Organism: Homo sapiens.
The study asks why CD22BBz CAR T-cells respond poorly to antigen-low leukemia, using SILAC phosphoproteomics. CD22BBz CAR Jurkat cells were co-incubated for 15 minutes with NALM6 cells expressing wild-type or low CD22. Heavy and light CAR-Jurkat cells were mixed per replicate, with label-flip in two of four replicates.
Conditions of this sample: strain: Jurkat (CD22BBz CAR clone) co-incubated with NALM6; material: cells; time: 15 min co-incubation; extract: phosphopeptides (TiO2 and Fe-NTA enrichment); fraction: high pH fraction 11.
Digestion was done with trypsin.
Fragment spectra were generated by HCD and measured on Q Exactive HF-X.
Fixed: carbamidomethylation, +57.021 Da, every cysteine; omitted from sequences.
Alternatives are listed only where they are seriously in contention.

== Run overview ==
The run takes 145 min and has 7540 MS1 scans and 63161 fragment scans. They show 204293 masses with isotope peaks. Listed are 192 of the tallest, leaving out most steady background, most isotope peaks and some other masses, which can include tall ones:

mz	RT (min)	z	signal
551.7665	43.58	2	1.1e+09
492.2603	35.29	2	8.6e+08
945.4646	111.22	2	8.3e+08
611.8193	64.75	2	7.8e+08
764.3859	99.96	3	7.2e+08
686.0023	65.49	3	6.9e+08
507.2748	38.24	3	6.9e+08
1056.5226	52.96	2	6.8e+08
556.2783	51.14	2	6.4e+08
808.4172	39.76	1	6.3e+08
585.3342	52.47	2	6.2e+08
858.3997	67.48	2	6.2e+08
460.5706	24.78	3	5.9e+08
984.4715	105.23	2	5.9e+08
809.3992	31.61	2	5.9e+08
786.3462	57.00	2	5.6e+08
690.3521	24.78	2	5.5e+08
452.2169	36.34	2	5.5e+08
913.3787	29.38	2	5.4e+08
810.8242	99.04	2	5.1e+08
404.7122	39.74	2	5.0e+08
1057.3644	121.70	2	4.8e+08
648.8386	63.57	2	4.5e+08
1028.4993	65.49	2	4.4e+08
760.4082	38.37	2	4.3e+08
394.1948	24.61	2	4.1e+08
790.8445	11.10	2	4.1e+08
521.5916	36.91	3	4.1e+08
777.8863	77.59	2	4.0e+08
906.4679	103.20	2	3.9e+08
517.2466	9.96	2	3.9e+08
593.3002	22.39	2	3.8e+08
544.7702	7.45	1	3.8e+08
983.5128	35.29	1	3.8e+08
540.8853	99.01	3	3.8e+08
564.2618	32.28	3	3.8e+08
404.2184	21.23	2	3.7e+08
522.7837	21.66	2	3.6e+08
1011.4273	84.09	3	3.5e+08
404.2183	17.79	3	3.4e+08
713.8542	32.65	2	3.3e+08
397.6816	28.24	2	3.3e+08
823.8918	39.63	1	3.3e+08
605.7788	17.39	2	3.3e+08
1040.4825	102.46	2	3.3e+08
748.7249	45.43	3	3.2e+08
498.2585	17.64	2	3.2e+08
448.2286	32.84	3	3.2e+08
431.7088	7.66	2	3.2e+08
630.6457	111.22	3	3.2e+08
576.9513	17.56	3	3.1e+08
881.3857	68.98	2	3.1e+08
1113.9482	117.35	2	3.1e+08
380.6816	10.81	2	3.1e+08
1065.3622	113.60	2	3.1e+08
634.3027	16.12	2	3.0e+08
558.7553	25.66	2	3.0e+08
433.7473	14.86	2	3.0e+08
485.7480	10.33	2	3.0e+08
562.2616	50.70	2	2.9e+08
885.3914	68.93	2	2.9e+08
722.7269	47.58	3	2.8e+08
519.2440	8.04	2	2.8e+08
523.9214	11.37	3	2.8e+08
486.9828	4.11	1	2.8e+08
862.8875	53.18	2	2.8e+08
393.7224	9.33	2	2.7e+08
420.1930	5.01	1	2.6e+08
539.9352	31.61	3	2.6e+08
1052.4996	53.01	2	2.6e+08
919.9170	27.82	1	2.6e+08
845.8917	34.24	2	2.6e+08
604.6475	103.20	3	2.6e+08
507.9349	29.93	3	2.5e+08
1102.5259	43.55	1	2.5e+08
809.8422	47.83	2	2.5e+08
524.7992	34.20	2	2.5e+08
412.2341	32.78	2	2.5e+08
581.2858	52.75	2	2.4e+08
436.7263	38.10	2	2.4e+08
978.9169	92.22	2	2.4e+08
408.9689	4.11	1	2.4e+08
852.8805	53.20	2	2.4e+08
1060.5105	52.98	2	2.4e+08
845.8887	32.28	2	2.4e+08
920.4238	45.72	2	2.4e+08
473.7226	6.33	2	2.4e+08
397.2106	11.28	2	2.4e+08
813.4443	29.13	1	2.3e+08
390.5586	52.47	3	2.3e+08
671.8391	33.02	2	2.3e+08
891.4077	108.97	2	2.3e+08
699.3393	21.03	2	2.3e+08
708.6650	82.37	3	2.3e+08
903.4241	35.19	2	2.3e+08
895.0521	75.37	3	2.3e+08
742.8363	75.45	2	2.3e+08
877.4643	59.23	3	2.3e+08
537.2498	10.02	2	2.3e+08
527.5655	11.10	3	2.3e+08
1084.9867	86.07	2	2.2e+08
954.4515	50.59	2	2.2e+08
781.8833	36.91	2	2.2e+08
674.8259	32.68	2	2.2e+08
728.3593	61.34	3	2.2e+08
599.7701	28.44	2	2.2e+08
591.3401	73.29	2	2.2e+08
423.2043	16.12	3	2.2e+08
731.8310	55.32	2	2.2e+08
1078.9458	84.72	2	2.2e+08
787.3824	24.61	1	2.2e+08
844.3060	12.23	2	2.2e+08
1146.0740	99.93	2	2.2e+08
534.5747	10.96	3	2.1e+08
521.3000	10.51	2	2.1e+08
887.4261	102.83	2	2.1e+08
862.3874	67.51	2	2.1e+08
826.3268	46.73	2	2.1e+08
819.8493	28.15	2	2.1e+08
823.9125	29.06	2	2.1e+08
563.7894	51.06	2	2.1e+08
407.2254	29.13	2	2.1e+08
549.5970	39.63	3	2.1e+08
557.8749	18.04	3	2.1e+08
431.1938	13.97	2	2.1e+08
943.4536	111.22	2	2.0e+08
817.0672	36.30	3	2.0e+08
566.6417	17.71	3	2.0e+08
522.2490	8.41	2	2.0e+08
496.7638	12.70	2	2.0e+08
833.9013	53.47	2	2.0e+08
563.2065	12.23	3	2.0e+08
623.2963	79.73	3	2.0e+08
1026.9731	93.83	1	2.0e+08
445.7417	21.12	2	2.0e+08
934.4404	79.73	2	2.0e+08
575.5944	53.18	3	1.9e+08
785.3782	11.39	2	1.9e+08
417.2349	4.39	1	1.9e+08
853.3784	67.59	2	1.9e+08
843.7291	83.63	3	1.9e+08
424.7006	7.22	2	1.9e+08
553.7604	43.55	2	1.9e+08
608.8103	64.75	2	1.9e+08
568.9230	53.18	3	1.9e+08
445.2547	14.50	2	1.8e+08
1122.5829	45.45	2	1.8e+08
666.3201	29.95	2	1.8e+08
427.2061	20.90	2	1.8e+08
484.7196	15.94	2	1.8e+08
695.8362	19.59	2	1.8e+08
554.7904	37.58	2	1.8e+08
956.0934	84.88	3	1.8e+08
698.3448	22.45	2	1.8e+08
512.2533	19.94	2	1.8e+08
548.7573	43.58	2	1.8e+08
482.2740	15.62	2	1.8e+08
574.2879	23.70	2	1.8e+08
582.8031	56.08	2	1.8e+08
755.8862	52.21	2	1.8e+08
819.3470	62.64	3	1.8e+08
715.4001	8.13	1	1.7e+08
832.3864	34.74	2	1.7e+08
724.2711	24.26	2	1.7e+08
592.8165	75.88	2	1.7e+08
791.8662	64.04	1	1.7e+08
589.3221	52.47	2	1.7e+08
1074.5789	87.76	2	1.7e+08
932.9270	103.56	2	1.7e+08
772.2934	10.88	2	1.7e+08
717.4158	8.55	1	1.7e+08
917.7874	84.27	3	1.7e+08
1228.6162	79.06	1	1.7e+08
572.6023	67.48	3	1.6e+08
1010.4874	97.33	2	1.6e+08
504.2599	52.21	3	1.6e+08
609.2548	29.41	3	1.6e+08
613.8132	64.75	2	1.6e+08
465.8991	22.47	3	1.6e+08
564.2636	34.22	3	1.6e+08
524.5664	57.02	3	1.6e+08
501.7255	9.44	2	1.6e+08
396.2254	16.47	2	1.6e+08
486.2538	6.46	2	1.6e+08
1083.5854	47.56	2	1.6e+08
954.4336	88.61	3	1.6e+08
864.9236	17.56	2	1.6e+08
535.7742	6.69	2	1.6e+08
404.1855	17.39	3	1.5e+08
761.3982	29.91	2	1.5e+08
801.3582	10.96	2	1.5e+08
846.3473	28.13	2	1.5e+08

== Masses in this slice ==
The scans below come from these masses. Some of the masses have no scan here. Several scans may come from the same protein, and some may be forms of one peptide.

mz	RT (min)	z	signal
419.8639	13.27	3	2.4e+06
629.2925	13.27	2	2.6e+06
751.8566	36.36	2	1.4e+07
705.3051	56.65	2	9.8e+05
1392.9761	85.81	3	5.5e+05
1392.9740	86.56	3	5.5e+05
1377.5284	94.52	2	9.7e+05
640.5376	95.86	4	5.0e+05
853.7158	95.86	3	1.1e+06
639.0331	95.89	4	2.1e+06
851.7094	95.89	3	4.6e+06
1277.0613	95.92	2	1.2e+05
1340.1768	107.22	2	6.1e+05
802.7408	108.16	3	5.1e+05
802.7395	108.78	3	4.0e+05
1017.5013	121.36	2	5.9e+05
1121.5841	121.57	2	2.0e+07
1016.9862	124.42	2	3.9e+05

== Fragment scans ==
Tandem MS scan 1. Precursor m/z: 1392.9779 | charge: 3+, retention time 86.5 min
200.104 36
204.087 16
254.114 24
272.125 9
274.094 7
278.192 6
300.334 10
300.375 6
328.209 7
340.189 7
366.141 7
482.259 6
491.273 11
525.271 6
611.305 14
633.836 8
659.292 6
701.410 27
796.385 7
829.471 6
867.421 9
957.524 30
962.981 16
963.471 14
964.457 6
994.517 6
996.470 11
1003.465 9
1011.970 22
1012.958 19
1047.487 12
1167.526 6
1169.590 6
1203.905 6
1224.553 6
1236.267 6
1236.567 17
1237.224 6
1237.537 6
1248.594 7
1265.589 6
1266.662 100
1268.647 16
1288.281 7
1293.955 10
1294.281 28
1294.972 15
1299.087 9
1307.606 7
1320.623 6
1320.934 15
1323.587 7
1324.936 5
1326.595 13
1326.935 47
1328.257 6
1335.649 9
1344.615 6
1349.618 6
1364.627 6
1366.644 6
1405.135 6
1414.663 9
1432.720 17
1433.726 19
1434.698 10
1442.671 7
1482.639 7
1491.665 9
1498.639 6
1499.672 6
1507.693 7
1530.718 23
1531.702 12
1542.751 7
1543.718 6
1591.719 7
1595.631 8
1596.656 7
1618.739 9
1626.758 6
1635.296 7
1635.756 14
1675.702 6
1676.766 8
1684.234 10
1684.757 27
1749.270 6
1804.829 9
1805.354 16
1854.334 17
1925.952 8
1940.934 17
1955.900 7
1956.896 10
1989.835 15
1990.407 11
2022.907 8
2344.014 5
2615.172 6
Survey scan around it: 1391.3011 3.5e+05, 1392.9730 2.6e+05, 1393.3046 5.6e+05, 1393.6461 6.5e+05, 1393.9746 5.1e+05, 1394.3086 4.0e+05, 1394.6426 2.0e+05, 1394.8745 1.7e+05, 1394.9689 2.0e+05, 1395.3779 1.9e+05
Annotation: 200.10 b2; 254.11 int. PSS-H2O; 272.13 int. PSS; 328.21 y2; 340.19 int. PLE; 482.26 int. PSSPL; 491.27 y3; 525.27 int. PLEGQ; 611.31 int. PSSPLE; 633.84 y10^2; 701.41 y5; 829.47 y6; 867.42 b9; 957.52 y7; 962.98 y18-H3PO4^2; 1003.47 y18-NH3^2; 1011.97 y18^2; 1047.49 y19^2; 1167.53 y21-NH3^2; 1169.59 y9; 1266.66 y10; 1364.63 y26-H3PO4^2; 1405.14 y26-NH3^2; 1432.72 y12-H3PO4; 1433.73 y12-H3PO4 13C; 1442.67 y28-H3PO4^2; 1491.67 y28^2; 1530.72 y12; 1542.75 y30-H3PO4^2; 1591.72 y30^2; 1684.23 y32^2; 1804.83 y35-H3PO4^2; 1990.41 b39-NH3^2; 2022.91 y18
Proposed sequence: AQPSSPLEGQAEGVETTGSQEAPGGGHSPS(+79.97)PPDQQPIYFR(+6.02)
P(correct): 85%
Other possibilities: AQPSSPLEGQAEGVETTGSQEAPGGGHS(+79.97)PSPPDQQPIYFR(+6.02) 5%

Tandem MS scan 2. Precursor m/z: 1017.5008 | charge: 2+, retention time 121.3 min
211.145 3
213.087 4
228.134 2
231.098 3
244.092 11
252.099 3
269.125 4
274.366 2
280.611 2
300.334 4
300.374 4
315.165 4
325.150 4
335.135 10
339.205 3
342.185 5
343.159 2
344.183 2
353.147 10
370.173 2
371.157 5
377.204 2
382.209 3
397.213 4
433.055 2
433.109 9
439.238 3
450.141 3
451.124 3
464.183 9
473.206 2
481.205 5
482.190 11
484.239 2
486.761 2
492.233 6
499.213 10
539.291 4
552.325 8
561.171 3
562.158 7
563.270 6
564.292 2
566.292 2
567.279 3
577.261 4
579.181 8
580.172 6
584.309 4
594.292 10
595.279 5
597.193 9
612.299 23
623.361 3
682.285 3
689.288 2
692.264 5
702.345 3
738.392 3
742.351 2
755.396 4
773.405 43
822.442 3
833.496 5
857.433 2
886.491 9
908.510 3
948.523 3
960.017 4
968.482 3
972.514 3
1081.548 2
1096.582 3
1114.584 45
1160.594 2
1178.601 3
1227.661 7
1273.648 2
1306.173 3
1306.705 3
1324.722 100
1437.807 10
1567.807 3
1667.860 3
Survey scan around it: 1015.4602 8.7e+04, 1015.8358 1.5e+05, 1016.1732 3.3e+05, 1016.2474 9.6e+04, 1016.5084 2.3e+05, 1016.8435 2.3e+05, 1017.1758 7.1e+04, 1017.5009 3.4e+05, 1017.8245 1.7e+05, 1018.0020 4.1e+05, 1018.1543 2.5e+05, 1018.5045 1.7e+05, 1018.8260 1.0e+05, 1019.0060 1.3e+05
Annotation: 211.15 int. IP; 213.09 int. TE-H2O; 231.10 int. TE; 269.13 b3-H3PO4; 342.19 int. LPM; 344.18 int. TEI; 370.17 b4-H3PO4; 377.20 y3; 439.24 int. PLPM; 450.14 b4-H2O; 451.12 b4-NH3; 492.23 y4; 499.21 b5-H3PO4; 552.33 int. PLPML; 563.27 y5; 579.18 b5-H2O; 580.17 b5-NH3; 597.19 b5; 612.30 b6-H3PO4; 623.36 int. PMLPLA; 692.26 b6-H2O; 755.40 y7-H2O; 773.41 y7; 822.44 b8-H3PO4; 886.49 y8; 1096.58 y10-H2O; 1114.58 y10; 1227.66 y11; 1306.71 y12-H2O; 1324.72 y12; 1437.81 y13
Proposed sequence: QS(+79.97)ATEIPLPMLPLADTEK
P(correct): 85%
Other possibilities: QSAT(+79.97)EIPLPMLPLADTEK 10%

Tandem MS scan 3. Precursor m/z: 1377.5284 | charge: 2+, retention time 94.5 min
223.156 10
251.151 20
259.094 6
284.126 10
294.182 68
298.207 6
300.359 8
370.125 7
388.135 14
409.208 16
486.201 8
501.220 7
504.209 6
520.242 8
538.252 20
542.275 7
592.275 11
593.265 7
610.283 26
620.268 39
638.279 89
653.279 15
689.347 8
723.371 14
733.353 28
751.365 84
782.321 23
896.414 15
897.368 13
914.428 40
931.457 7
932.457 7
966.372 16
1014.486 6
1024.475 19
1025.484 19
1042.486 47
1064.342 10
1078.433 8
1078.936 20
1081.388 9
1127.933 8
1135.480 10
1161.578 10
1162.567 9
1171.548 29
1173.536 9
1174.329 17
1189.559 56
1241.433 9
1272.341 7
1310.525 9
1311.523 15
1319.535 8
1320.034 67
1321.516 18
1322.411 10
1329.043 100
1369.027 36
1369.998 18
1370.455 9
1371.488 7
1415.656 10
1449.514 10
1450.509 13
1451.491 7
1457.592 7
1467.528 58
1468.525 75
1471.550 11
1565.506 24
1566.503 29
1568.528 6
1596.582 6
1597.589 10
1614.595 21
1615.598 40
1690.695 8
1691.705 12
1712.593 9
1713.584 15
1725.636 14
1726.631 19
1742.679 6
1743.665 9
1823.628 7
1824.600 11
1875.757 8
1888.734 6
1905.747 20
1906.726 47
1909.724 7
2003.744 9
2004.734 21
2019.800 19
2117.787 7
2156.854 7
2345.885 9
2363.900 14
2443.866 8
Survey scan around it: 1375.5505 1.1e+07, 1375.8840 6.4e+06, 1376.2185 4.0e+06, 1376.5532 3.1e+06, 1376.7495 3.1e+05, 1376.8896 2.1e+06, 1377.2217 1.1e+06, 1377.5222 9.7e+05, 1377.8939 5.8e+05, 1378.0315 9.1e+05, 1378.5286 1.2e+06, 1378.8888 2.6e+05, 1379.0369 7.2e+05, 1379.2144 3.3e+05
Annotation: 223.16 int. IH-CO; 251.15 int. IH; 259.09 b2; 294.18 y2; 370.13 b3-H2O; 388.14 b3; 409.21 y3; 501.22 b4; 520.24 y4-H2O; 538.25 y4; 542.28 int. HIYQ; 610.28 a5; 620.27 b5-H2O; 638.28 b5; 653.28 y5; 723.37 a6; 733.35 b6-H2O; 751.37 b6; 782.32 y6; 896.41 b7-H2O; 914.43 b7; 966.37 y8-H3PO4; 1014.49 a8; 1024.48 b8-H2O; 1025.48 b8-H2O 13C; 1042.49 b8; 1064.34 y8; 1078.43 y17-H3PO4^2; 1078.94 y17-H3PO4^2 13C; 1081.39 y9-H3PO4; 1171.55 b9-H2O; 1189.56 b9; 1241.43 y10-H3PO4; 1369.03 p-NH3^2; 1415.66 b11; 1467.53 y12-H3PO4; 1468.53 y12-H3PO4 13C; 1565.51 y12; 1566.50 y12 13C; 1614.60 y13-H3PO4; 1615.60 y13-H3PO4 13C; 1690.70 b13; 1691.71 b13 13C; 2443.87 b19-NH3
Proposed sequence: EEEIHIYQFPECDS(+79.97)DEDEDFK
P(correct): 99%

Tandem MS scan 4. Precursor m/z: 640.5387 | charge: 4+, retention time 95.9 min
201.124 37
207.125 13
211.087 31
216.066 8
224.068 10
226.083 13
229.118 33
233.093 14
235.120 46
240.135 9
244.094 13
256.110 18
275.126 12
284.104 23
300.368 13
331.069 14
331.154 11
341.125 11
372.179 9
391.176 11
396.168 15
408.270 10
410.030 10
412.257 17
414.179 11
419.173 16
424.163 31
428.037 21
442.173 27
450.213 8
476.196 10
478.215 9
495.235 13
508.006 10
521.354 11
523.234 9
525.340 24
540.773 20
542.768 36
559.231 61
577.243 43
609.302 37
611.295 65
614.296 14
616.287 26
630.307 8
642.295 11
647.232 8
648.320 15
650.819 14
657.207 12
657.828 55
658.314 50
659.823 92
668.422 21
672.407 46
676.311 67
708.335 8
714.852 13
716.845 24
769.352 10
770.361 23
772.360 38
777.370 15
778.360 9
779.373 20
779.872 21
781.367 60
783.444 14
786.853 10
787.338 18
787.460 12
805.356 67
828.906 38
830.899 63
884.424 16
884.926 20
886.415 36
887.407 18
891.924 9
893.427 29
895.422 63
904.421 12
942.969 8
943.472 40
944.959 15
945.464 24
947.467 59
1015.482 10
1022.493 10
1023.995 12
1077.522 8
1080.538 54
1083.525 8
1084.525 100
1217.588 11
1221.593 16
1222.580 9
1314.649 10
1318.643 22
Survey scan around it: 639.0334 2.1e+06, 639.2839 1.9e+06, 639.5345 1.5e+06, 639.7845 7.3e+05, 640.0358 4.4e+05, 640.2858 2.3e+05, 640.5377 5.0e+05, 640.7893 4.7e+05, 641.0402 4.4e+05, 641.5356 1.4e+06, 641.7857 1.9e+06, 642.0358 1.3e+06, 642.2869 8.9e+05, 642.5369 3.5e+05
Annotation: 233.09 b2-H3PO4; 331.07 b2; 372.18 int. PHH; 408.27 y3; 419.17 b3-H3PO4; 476.20 b4-H3PO4; 521.35 y4; 540.77 y8^2; 577.24 b5-H3PO4; 609.30 y9^2; 647.23 int. PHHCD; 657.21 b5-H2O; 657.83 y10^2; 668.42 y5; 676.31 b6-H3PO4; 714.85 y11^2; 770.36 y12-H2O^2; 779.37 y12^2; 779.87 y12^2 13C; 783.44 y6; 805.36 b7-H3PO4; 828.91 y13^2; 884.42 y14-H2O^2; 884.93 y14-NH3^2; 893.43 y14^2; 904.42 b8-H3PO4; 942.97 y15^2; 943.47 y7; 1080.54 y8; 1217.59 y9; 1314.65 y10
Proposed sequence: YS(+79.97)WGTVEVENPHHCDFLNLR(+6.02)
P(correct): 98%

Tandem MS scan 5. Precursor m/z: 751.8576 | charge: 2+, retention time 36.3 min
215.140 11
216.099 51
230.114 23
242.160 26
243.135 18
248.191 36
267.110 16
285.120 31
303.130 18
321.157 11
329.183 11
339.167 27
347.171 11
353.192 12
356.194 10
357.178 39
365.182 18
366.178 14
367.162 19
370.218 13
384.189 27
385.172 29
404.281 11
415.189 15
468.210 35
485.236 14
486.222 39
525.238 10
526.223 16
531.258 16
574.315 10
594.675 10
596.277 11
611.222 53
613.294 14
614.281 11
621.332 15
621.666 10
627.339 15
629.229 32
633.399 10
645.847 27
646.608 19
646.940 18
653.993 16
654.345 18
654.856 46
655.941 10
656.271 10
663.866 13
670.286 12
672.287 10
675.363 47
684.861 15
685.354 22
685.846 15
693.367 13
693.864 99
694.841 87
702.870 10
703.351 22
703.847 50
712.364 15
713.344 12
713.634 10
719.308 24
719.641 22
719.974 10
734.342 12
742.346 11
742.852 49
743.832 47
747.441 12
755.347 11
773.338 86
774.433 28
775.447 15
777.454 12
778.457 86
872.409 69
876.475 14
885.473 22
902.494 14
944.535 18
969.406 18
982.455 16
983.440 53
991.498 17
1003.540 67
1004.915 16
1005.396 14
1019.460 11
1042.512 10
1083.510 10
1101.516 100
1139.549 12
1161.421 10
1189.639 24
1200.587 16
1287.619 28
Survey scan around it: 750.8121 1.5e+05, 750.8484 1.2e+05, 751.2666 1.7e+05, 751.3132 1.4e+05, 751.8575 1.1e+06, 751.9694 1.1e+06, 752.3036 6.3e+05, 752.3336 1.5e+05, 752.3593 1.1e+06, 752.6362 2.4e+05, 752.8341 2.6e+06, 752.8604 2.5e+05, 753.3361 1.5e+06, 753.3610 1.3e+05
Annotation: 216.10 b2; 230.11 int. TQ; 248.19 y2; 285.12 b3-H2O; 303.13 b3; 329.18 int. VTQ; 384.19 b4-H2O; 385.17 b4-NH3; 415.19 y3; 485.24 b5-H2O; 486.22 b5-NH3; 525.24 y4-H2O; 526.22 y4-NH3; 574.32 y5-H3PO4; 613.29 b6-H2O; 614.28 b6-NH3; 672.29 y5; 675.36 y6-H3PO4; 702.87 p-H3PO4^2; 712.36 b7-H2O; 713.34 b7-NH3; 742.85 p-H2O^2; 773.34 y6; 774.43 y7-H3PO4; 872.41 y7; 902.49 y8-H3PO4; 982.46 y8-H2O; 983.44 y8-NH3; 1003.54 y9-H3PO4; 1083.51 y9-H2O; 1101.52 y9; 1189.64 y11-H3PO4; 1200.59 y10; 1287.62 y11
Proposed sequence: QSSVTQVTEQS(+79.97)PK(+4.03)
P(correct): 99%

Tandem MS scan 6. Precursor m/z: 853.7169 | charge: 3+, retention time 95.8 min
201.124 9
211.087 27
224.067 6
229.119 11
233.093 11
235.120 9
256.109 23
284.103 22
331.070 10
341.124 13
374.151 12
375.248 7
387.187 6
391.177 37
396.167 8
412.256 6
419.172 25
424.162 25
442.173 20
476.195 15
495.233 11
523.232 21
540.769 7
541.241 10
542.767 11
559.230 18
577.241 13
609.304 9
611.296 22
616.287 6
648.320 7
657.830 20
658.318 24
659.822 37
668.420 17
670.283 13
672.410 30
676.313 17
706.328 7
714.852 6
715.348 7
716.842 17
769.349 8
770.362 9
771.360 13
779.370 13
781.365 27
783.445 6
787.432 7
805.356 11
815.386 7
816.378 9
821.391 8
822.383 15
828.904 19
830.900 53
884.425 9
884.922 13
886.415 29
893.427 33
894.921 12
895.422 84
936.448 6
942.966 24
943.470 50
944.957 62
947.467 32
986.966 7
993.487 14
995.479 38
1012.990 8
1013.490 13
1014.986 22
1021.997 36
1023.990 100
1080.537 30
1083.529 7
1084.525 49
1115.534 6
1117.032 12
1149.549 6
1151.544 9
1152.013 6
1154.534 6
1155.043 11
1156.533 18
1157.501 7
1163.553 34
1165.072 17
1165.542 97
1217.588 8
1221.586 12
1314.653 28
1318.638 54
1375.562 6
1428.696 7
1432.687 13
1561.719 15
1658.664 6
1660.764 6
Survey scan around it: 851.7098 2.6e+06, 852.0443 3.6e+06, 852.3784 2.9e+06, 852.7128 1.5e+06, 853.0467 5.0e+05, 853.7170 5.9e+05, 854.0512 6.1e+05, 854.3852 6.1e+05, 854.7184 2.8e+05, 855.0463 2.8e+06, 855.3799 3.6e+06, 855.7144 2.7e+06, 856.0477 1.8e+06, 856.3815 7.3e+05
The same neutral mass as scan 4, in a different charge state and at about the same time. Recurring here: that scan's y9^2, y10, y10^2, y11^2, y12^2, y13^2, y14^2 and y15^2.
Annotation: 233.09 b2-H3PO4; 331.07 b2; 387.19 int. GTVE; 419.17 b3-H3PO4; 476.20 b4-H3PO4; 540.77 y8^2; 577.24 b5-H3PO4; 609.30 y9^2; 657.83 y10^2; 668.42 y5; 676.31 b6-H3PO4; 706.33 y11-NH3^2; 714.85 y11^2; 715.35 y11^2 13C; 770.36 y12-H2O^2; 779.37 y12^2; 783.45 y6; 805.36 b7-H3PO4; 828.90 y13^2; 884.43 y14-H2O^2; 884.92 y14-NH3^2; 893.43 y14^2; 942.97 y15^2; 943.47 y7; 993.49 y16^2; 1012.99 y17-H2O^2; 1013.49 y17-NH3^2; 1022.00 y17^2; 1080.54 y8; 1149.55 y19-H3PO4^2; 1217.59 y9; 1314.65 y10; 1428.70 y11
Proposed sequence: YS(+79.97)WGTVEVENPHHCDFLNLR(+6.02)
P(correct): 99%

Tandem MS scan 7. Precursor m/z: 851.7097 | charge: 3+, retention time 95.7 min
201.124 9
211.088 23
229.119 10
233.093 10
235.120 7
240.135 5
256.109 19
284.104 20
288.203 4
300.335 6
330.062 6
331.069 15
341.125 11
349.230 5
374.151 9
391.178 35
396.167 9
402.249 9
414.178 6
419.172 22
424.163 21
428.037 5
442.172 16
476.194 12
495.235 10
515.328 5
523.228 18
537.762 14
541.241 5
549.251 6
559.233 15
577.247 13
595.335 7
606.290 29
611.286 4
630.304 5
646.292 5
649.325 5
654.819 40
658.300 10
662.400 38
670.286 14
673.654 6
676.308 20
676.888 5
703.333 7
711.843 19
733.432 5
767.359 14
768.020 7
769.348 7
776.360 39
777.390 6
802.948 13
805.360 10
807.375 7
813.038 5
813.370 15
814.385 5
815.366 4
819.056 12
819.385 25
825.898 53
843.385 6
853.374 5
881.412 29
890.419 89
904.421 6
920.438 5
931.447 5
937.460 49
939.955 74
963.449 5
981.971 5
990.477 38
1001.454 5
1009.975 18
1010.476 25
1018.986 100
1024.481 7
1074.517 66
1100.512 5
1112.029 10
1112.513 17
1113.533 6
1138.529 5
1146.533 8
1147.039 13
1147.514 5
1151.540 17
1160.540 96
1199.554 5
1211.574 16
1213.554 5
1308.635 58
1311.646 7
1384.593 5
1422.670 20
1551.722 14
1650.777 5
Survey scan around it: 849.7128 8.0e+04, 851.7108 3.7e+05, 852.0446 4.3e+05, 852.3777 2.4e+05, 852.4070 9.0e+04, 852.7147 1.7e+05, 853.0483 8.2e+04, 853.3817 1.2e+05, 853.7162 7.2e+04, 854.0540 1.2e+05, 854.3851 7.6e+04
Relative to scan 4, this peptide measures about 6.02 Da lighter. Shared peaks include scan 4's b2. Shifted by that mass: scan 4's y3 to 402.25, y4 to 515.33, y5 to 662.40, y7 to 937.46, y8 to 1074.52.
Annotation: 201.12 int. TV; 229.12 int. VE; 233.09 b2-H3PO4; 235.12 int. PH; 288.20 y2; 331.07 b2; 402.25 y3; 419.17 b3-H3PO4; 476.19 b4-H3PO4; 515.33 y4; 537.76 y8^2; 577.25 b5-H3PO4; 606.29 y9^2; 654.82 y10^2; 662.40 y5; 676.31 b6-H3PO4; 703.33 y11-NH3^2; 711.84 y11^2; 767.36 y12-H2O^2; 776.36 y12^2; 805.36 b7-H3PO4; 819.06 p-H3PO4^3; 819.39 p-H3PO4^3 13C; 825.90 y13^2; 881.41 y14-H2O^2; 890.42 y14^2; 904.42 b8-H3PO4; 920.44 y7-NH3; 931.45 y15-NH3^2; 937.46 y7; 939.96 y15^2; 981.97 y16-NH3^2; 990.48 y16^2; 1009.98 y17-H2O^2; 1010.48 y17-NH3^2; 1018.99 y17^2; 1074.52 y8; 1112.03 y18^2; 1146.53 y19-H3PO4^2; 1147.04 y19-H3PO4^2 13C; 1147.51 b10-H3PO4; 1211.57 y9; 1308.64 y10; 1422.67 y11; 1551.72 y12; 1650.78 y13
Proposed sequence: YS(+79.97)WGTVEVENPHHCDFLNLR
P(correct): 99%

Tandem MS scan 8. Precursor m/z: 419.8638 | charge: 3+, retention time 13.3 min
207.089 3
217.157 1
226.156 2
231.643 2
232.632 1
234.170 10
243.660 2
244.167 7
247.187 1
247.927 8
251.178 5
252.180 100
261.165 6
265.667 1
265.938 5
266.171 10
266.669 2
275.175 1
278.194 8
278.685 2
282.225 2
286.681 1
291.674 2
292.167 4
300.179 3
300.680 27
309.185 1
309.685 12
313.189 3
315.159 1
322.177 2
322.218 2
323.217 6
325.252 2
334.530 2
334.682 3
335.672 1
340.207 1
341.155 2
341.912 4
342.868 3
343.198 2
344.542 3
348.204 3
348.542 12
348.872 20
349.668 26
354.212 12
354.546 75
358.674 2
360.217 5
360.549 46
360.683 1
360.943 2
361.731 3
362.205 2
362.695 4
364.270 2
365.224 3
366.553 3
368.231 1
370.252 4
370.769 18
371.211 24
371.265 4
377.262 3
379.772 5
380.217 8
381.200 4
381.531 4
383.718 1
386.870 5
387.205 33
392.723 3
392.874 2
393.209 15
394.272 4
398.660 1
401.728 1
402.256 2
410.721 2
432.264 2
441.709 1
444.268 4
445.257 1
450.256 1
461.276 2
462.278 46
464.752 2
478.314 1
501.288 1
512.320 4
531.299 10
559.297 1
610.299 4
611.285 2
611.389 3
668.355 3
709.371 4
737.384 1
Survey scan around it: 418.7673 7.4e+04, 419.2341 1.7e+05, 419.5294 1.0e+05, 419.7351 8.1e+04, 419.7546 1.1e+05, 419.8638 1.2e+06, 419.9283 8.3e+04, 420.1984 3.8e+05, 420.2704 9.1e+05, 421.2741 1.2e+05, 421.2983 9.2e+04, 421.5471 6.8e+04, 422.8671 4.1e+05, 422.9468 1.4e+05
Annotation: 231.64 y4^2; 261.17 y2-NH3; 266.17 b4-H3PO4^2; 278.19 y2; 315.16 b4^2; 325.25 b2; 334.68 y6-H3PO4^2; 348.20 y3-NH3; 349.67 b5-H3PO4^2; 365.22 y3; 387.21 p-H3PO4^3; 394.27 b3-H3PO4; 398.66 b5^2; 441.71 b7-H3PO4^2; 444.27 y4-H2O; 445.26 y4-NH3; 462.28 y4; 531.30 y5-H3PO4; 668.36 y6-H3PO4
Proposed sequence: R(+6.02)R(+6.02)S(+79.97)HS(+79.97)PSPR(+6.02)
P(correct): 99%

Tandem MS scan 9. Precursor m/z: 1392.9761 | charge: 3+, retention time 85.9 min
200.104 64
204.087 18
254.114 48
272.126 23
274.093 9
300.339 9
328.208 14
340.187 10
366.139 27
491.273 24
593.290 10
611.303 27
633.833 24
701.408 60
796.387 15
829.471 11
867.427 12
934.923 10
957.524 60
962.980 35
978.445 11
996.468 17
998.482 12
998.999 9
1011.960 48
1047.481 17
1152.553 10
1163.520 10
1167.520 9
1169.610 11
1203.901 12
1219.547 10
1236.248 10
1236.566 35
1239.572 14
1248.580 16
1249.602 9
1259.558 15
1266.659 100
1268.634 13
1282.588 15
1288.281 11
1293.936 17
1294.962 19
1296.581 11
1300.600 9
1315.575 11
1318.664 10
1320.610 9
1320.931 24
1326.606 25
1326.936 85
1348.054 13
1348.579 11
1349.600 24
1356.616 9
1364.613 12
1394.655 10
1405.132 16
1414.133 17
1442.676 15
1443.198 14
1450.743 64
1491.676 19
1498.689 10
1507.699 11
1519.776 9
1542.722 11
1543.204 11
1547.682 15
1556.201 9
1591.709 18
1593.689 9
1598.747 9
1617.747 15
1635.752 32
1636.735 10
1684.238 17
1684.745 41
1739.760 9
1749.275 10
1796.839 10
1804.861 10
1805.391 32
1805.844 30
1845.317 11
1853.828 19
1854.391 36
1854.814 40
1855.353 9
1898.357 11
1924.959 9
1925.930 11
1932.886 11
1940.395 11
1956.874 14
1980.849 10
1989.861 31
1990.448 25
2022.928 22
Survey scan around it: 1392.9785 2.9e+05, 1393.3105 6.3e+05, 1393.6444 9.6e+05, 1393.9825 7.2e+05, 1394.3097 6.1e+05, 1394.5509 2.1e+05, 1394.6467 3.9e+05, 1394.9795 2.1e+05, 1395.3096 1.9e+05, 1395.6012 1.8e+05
Same precursor as scan 1. A modification may sit on another residue here, which would move the fragments between the two sites. The peaks in common include scan 1's y10, y10^2, y18, y18^2, y19^2, y28^2, y30^2 and y32^2.
Annotation: 200.10 b2; 254.11 int. PSS-H2O; 272.13 int. PSS; 328.21 y2; 340.19 int. PLE; 491.27 y3; 611.30 int. PSSPLE; 633.83 y10^2; 701.41 y5; 829.47 y6; 867.43 b9; 934.92 y16^2; 957.52 y7; 962.98 y18-H3PO4^2; 978.45 b10-NH3; 998.48 y19-H3PO4^2; 1011.96 y18^2; 1047.48 y19^2; 1167.52 y21-NH3^2; 1169.61 y9; 1219.55 y22^2; 1249.60 y24-H3PO4^2; 1266.66 y10; 1326.61 y38^3; 1326.94 y38^3 13C; 1405.13 y26-NH3^2; 1442.68 y28-H3PO4^2; 1450.74 y12; 1491.68 y28^2; 1519.78 y13-H3PO4; 1542.72 y30-H3PO4^2; 1547.68 y29-NH3^2; 1556.20 y29^2; 1591.71 y30^2; 1617.75 y13; 1684.24 y32^2; 1684.75 y32^2 13C; 1739.76 y33-H2O^2; 1804.86 y35-H3PO4^2; 1845.32 y35-NH3^2; 1853.83 y35^2; 1924.96 y18-H3PO4; 1940.40 y38-H3PO4^2; 1989.86 b39-H2O^2; 2022.93 y18
Proposed sequence: AQPSSPLEGQAEGVETTGSQEAPGGGHS(+79.97)PSPPDQQPIYFR(+6.02)
P(correct): 98%

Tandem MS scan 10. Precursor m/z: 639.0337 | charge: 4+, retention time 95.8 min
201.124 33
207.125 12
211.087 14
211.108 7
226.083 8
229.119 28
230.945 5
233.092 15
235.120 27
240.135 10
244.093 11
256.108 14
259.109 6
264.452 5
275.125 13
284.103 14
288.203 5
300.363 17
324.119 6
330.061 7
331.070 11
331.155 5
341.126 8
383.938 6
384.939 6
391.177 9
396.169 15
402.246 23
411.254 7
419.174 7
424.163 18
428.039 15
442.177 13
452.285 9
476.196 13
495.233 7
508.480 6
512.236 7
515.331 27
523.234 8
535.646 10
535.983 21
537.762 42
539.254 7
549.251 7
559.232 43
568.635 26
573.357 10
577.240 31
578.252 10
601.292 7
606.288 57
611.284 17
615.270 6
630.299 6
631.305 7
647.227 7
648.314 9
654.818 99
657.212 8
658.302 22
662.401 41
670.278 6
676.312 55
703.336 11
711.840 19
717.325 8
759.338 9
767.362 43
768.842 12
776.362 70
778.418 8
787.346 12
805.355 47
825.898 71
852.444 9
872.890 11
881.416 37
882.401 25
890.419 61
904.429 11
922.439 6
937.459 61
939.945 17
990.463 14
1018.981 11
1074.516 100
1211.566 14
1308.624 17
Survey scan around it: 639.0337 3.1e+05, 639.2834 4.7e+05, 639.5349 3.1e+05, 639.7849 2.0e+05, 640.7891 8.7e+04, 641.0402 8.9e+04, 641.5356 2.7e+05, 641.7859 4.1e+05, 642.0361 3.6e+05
The same neutral mass as scan 7, in a different charge state and at about the same time. The peaks in common include that scan's y10^2, y11^2, y12^2, y13^2, y14^2, y15^2, y16^2 and y17^2.
Annotation: 201.12 int. TV; 207.13 int. PH-CO; 211.11 int. VE-H2O; 226.08 int. EN-H2O; 229.12 int. VE; 233.09 b2-H3PO4; 235.12 int. PH; 244.09 int. EN; 275.13 int. HH; 288.20 y2; 331.07 b2; 402.25 y3; 419.17 b3-H3PO4; 476.20 b4-H3PO4; 515.33 y4; 537.76 y8^2; 577.24 b5-H3PO4; 606.29 y9^2; 654.82 y10^2; 657.21 b5-H2O; 662.40 y5; 676.31 b6-H3PO4; 703.34 y11-NH3^2; 711.84 y11^2; 767.36 y12-H2O^2; 776.36 y12^2; 805.36 b7-H3PO4; 825.90 y13^2; 881.42 y14-H2O^2; 890.42 y14^2; 904.43 b8-H3PO4; 937.46 y7; 939.95 y15^2; 990.46 y16^2; 1018.98 y17^2; 1074.52 y8; 1211.57 y9; 1308.62 y10
Proposed sequence: YS(+79.97)WGTVEVENPHHCDFLNLR
P(correct): 99%

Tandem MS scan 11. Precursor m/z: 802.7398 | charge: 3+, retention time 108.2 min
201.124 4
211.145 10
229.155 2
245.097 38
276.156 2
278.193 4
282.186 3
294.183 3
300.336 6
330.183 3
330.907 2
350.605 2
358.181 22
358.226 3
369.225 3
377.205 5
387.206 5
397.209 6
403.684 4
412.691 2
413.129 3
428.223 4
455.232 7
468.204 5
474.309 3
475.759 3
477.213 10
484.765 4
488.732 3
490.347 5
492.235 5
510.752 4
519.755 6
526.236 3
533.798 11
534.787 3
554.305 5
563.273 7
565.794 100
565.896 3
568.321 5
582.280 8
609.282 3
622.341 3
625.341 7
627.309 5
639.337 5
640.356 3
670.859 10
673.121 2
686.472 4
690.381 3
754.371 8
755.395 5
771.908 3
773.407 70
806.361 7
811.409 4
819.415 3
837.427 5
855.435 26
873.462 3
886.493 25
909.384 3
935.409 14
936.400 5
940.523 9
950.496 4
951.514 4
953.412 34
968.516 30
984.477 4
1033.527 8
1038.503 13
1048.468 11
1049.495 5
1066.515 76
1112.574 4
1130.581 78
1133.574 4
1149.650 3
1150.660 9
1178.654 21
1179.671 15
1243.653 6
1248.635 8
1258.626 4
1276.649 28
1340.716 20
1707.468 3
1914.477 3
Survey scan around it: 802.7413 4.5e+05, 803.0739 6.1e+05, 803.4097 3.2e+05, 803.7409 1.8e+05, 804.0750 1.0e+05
Compared with scan 2, the neutral mass is about 372.21 Da heavier. The peaks in common include that scan's y3, y4, y5, y7 and y8.
Annotation: 201.12 b2; 211.15 int. IP; 245.10 int. PM(+15.99); 276.16 y2; 358.18 int. LPM(+15.99); 377.21 y3; 387.21 y7^2; 397.21 int. PLAD; 403.68 b7-H2O^2; 412.69 b7^2; 428.22 b8-H3PO4^2; 455.23 int. PLPM(+15.99); 468.20 b8-H2O^2; 477.21 b8^2; 484.77 b9-H3PO4^2; 492.24 y4; 533.80 y10-CH4SO^2; 554.31 b5-H3PO4; 563.27 y5; 565.79 y10^2; 568.32 int. PLPM(+15.99)L; 582.28 b10^2; 622.34 y11^2; 625.34 b6-H3PO4; 670.86 y12^2; 755.40 y7-H2O; 773.41 y7; 806.36 b7-H2O; 855.44 b8-H3PO4; 886.49 y8; 935.41 b8-H2O; 936.40 b8-NH3; 953.41 b8; 968.52 b9-H3PO4; 1033.53 y9; 1048.47 b9-H2O; 1112.57 y10-H2O; 1130.58 y10; 1178.65 b11-H3PO4; 1179.67 y11-CH4SO; 1243.65 y11; 1248.64 a11; 1258.63 b11-H2O; 1276.65 b11; 1340.72 y12
Proposed sequence: LSRQS(+79.97)ATEIPLPM(+15.99)LPLADTEK
P(correct): 85%
Other possibilities: LS(+79.97)RQSATEIPLPM(+15.99)LPLADTEK 15%

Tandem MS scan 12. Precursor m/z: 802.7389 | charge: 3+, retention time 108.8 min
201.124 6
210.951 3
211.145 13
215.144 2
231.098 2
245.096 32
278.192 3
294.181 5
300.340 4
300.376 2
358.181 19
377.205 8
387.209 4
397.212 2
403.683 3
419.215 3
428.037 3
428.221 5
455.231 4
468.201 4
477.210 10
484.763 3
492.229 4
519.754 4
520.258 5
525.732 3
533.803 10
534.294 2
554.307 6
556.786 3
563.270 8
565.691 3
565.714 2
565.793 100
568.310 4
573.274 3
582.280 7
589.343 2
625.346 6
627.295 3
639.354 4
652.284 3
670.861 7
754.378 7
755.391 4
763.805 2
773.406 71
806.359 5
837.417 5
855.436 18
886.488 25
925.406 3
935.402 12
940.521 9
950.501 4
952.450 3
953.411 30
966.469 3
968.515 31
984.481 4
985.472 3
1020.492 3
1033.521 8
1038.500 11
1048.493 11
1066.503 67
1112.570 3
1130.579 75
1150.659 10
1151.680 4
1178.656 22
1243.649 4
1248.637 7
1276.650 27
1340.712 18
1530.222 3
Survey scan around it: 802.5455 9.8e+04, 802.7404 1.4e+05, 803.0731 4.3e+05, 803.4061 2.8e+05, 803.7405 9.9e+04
Same precursor as scan 11. The peaks in common include that scan's y7^2, y8, y9, y10, y10^2, y11, y12 and y12^2.
Annotation: 201.12 b2; 211.15 int. IP; 231.10 int. TE; 245.10 int. PM(+15.99); 358.18 int. LPM(+15.99); 377.21 y3; 387.21 y7^2; 397.21 int. PLAD; 403.68 b7-H2O^2; 428.22 b8-H3PO4^2; 455.23 int. PLPM(+15.99); 468.20 b8-H2O^2; 477.21 b8^2; 484.76 b9-H3PO4^2; 492.23 y4; 554.31 b5-H3PO4; 556.79 y10-H2O^2; 563.27 y5; 565.79 y10^2; 573.27 b10-H2O^2; 582.28 b10^2; 625.35 b6-H3PO4; 627.30 int. PLADTE; 639.35 int. PM(+15.99)LPLA; 652.28 b5; 670.86 y12^2; 755.39 y7-H2O; 773.41 y7; 806.36 b7-H2O; 855.44 b8-H3PO4; 886.49 y8; 935.40 b8-H2O; 952.45 y17-H2O^2; 953.41 b8; 968.52 b9-H3PO4; 1033.52 y9; 1038.50 a9; 1048.49 b9-H2O; 1066.50 b9; 1112.57 y10-H2O; 1130.58 y10; 1178.66 b11-H3PO4; 1243.65 y11; 1248.64 a11; 1276.65 b11; 1340.71 y12
Proposed sequence: LSRQS(+79.97)ATEIPLPM(+15.99)LPLADTEK
P(correct): 70%
Other possibilities: LS(+79.97)RQSATEIPLPM(+15.99)LPLADTEK 30%

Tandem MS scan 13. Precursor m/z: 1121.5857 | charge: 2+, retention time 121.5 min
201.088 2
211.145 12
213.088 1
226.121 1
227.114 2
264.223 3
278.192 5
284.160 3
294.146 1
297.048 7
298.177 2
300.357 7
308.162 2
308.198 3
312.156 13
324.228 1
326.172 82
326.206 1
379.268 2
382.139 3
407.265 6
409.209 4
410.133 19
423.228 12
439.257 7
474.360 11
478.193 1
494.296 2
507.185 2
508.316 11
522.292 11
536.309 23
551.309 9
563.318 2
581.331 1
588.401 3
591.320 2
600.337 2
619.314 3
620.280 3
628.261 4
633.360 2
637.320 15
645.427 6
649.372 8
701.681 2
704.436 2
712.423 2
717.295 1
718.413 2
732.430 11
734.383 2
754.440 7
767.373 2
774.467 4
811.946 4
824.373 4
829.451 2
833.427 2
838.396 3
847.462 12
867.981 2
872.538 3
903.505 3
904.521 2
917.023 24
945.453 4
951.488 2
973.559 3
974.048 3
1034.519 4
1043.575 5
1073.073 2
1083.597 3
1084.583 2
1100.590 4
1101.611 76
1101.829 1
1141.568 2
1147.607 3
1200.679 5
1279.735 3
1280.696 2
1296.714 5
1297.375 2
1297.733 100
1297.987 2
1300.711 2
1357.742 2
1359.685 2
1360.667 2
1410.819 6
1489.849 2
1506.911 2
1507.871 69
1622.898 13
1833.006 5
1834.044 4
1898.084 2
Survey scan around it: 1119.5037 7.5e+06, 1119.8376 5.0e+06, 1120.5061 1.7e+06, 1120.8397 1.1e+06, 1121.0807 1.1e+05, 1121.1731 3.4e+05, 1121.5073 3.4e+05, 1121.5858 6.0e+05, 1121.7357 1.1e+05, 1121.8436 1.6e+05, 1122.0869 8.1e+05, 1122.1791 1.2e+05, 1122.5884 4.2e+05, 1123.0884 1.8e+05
Annotation: 211.15 int. LP; 213.09 int. DP; 264.22 y2; 297.05 b2; 298.18 int. VPT; 308.20 int. PLP; 312.16 b3-H3PO4; 324.23 int. LPL; 326.17 int. PLD; 382.14 a3; 407.27 int. PLPV; 409.21 b4-H3PO4; 410.13 b3; 423.23 int. PLDP; 439.26 int. LPLD; 474.36 y4; 507.19 b4; 522.29 b5-H3PO4; 536.31 int. PLDPL; 551.31 y10^2; 588.40 y5; 628.26 int. PTEEGN; 633.36 int. PLDPLP; 637.32 b6-H3PO4; 645.43 y6; 649.37 y12^2; 717.30 b6-H2O; 734.38 b7-H3PO4; 754.44 y14^2; 774.47 y7; 811.95 y15^2; 847.46 b8-H3PO4; 903.51 y8; 917.02 y17^2; 973.56 y18^2; 1043.58 b10-H3PO4; 1083.60 y10-H2O; 1084.58 y10-NH3; 1101.61 y10; 1141.57 b10; 1200.68 y11; 1279.74 y12-H2O; 1280.70 y12-NH3; 1297.73 y12; 1410.82 y13; 1489.85 y14-H2O; 1507.87 y14; 1622.90 y15
Proposed sequence: S(+79.97)ELPLDPLPVPTEEGNPLLK(+4.03)
P(correct): 99%

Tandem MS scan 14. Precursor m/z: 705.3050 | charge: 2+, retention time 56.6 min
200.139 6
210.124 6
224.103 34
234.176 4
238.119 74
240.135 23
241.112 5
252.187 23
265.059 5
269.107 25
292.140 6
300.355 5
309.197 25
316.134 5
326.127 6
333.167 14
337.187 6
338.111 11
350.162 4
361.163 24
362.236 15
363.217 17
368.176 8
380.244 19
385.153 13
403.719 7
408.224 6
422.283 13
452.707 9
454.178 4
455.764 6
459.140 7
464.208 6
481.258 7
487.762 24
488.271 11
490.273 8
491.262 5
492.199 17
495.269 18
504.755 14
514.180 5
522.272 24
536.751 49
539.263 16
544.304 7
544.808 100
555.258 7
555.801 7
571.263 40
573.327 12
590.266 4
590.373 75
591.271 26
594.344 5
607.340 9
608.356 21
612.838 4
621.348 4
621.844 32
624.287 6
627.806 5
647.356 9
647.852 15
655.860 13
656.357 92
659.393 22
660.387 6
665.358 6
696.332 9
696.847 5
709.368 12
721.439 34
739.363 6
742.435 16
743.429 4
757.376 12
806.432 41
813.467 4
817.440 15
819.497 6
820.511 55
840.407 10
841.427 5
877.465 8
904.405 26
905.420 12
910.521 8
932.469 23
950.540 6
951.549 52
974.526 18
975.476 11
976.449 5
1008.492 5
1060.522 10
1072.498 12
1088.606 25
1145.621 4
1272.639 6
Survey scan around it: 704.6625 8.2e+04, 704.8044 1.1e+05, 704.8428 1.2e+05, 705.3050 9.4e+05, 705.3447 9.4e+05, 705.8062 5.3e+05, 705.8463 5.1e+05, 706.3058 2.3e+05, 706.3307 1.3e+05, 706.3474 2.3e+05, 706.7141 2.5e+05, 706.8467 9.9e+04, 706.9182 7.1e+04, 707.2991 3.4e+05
Annotation: 240.14 b3-H3PO4; 309.20 y2; 316.13 int. PAM(+15.99); 337.19 b4-H3PO4; 338.11 b3; 403.72 y7-H3PO4^2; 408.22 b5-H3PO4; 422.28 y3; 452.71 y7^2; 487.76 y9-H3PO4^2; 504.76 y9-CH4SO^2; 536.75 y9^2; 555.26 b6-H3PO4; 571.26 y10-H3PO4^2; 590.37 y5; 627.81 y11-H3PO4^2; 659.39 y6-H3PO4; 739.36 y6-H2O; 757.38 y6; 806.43 y7-H3PO4; 840.41 y7-CH4SO; 877.47 y8-H3PO4; 904.41 y7; 974.53 y9-H3PO4; 1008.49 y9-CH4SO; 1072.50 y9
Proposed sequence: GLS(+79.97)PAM(+15.99)S(+79.97)PALQR(+6.02)
P(correct): 99%

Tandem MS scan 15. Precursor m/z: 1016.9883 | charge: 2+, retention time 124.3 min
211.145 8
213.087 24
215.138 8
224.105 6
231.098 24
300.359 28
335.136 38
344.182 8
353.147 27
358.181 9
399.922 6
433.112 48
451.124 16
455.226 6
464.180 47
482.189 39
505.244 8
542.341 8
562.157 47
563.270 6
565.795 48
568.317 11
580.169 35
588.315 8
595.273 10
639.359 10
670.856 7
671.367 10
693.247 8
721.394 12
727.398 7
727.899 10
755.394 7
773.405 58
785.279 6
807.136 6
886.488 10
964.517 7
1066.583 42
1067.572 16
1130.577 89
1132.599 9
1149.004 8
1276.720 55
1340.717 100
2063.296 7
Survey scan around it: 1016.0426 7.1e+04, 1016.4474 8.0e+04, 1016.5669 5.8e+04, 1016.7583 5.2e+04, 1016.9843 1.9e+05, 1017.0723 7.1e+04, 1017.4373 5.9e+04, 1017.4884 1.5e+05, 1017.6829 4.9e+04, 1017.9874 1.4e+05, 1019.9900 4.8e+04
Relative to scan 2, the neutral mass is about 1.03 Da lighter. Shared peaks include scan 2's y5, y7 and y8.
Annotation: 211.15 int. IP; 213.09 int. TE-H2O; 231.10 int. TE; 344.18 int. TEI; 353.15 b4-H3PO4; 358.18 int. LPM(+15.99); 433.11 b4-H2O; 451.12 b4; 482.19 b5-H3PO4; 562.16 b5-H2O; 563.27 y5; 565.80 y10^2; 568.32 int. PLPM(+15.99)L; 580.17 b5; 595.27 b6-H3PO4; 670.86 y12^2; 693.25 b6; 727.40 y13^2; 727.90 y13^2 13C; 755.39 y7-H2O; 773.41 y7; 886.49 y8; 1066.58 y10-CH4SO; 1130.58 y10; 1276.72 y12-CH4SO; 1340.72 y12
Proposed sequence: (-17.03)-QS(+79.97)ATEIPLPM(+15.99)LPLADTEK
P(correct): 80%
Other possibilities: (-17.03)-QSAT(+79.97)EIPLPM(+15.99)LPLADTEK 5%

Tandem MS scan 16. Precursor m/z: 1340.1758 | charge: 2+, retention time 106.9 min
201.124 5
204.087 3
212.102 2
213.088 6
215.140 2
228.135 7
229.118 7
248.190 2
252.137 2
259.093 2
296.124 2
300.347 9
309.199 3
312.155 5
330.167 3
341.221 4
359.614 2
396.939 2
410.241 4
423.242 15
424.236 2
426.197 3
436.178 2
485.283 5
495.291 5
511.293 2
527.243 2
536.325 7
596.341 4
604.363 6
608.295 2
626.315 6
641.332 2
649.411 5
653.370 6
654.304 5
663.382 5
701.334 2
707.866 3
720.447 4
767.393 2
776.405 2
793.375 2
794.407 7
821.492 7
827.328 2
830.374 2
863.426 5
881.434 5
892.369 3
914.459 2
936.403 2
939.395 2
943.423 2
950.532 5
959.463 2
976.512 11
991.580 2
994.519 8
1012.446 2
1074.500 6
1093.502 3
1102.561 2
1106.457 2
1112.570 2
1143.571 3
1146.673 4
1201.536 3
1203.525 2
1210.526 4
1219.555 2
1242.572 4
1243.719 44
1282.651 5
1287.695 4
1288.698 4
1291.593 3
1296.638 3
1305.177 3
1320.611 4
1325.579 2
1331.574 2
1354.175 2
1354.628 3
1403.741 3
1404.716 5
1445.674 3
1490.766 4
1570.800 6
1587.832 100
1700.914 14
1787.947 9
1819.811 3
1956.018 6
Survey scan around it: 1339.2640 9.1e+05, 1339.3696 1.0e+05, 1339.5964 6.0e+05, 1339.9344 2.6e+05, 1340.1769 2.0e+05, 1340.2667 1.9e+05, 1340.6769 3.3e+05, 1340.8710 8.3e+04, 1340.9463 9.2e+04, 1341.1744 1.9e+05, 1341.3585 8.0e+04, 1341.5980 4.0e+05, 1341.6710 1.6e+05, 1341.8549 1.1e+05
Annotation: 201.12 int. LS; 228.14 b2; 229.12 int. VE; 309.20 y2; 312.16 int. LSE-H2O; 330.17 int. LSE; 341.22 b3; 410.24 b4-H2O; 423.24 y3; 536.33 y4; 626.32 b6-H3PO4; 649.41 y5; 720.45 y6; 794.41 y14^2; 821.49 y7; 881.43 b9-H3PO4; 892.37 b8; 950.53 y8; 994.52 b10-H3PO4; 1074.50 b10-H2O; 1146.67 y10; 1243.72 y11; 1403.74 y12; 1490.77 y13; 1570.80 y14-NH3; 1587.83 y14; 1700.91 y15; 1787.95 y16; 1956.02 y18
Proposed sequence: VQLSES(+79.97)PASLPSCPPVETALINQR(+6.02)
P(correct): 65%
Other possibilities: VQLS(+79.97)ESPASLPSCPPVETALINQR(+6.02) 20%

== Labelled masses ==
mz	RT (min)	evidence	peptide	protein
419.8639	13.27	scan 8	R(+6.02)R(+6.02)S(+79.97)HS(+79.97)PSPR(+6.02)	ZNF638
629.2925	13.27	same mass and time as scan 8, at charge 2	R(+6.02)R(+6.02)S(+79.97)HS(+79.97)PSPR(+6.02)	ZNF638
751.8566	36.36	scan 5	QSSVTQVTEQS(+79.97)PK(+4.03)	ZNF638
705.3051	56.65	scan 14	GLS(+79.97)PAM(+15.99)S(+79.97)PALQR(+6.02)	ESS2
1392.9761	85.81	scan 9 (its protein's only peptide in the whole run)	AQPSSPLEGQAEGVETTGSQEAPGGGHS(+79.97)PSPPDQQPIYFR(+6.02)	ATG2A (or a close relative) (rests on one peptide)
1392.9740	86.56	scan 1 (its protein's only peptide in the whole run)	AQPSSPLEGQAEGVETTGSQEAPGGGHSPS(+79.97)PPDQQPIYFR(+6.02) (site uncertain)	ATG2A (or a close relative) (rests on one peptide)
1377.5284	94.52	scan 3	EEEIHIYQFPECDS(+79.97)DEDEDFK	SEPTIN1
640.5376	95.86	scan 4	YS(+79.97)WGTVEVENPHHCDFLNLR(+6.02)	SEPTIN1
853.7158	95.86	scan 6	YS(+79.97)WGTVEVENPHHCDFLNLR(+6.02)	SEPTIN1
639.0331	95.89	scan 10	YS(+79.97)WGTVEVENPHHCDFLNLR	SEPTIN1
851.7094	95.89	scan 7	YS(+79.97)WGTVEVENPHHCDFLNLR	SEPTIN1
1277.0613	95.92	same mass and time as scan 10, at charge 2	YS(+79.97)WGTVEVENPHHCDFLNLR	SEPTIN1
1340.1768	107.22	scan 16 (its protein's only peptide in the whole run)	VQLSES(+79.97)PASLPSCPPVETALINQR(+6.02) (site uncertain)	ATG2A (rests on one peptide)
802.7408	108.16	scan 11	LSRQS(+79.97)ATEIPLPM(+15.99)LPLADTEK (site uncertain)	SEPTIN1
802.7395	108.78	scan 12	LSRQS(+79.97)ATEIPLPM(+15.99)LPLADTEK (site uncertain)	SEPTIN1
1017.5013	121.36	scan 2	QS(+79.97)ATEIPLPMLPLADTEK (site uncertain)	SEPTIN1
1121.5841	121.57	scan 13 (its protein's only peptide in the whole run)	S(+79.97)ELPLDPLPVPTEEGNPLLK(+4.03)	SLC1A5 (rests on one peptide)
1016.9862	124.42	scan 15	(-17.03)-QS(+79.97)ATEIPLPM(+15.99)LPLADTEK (site uncertain)	SEPTIN1

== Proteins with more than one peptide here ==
- Scans 1, 9 and 16: 2 peptides of Isoform 2 of Autophagy-related protein 2 homolog A (ATG2A, Q2TAZ0-3). These scans cover residues 1260-1283 and 1628-1667 of its 1940 residues. 1 of the peptides could also come from a close relative.
- Scans 2, 3, 4, 6, 7, 10, 11, 12 and 15: 4 peptides of Septin-1 (SEPTIN1, Q8WYJ6). These scans cover residues 198-218, 252-271 and 316-336 of its 372 residues.
- Scans 5 and 8: 2 peptides of Zinc finger protein 638 (ZNF638, Q14966). These scans cover residues 118-130 and 486-494 of its 1978 residues.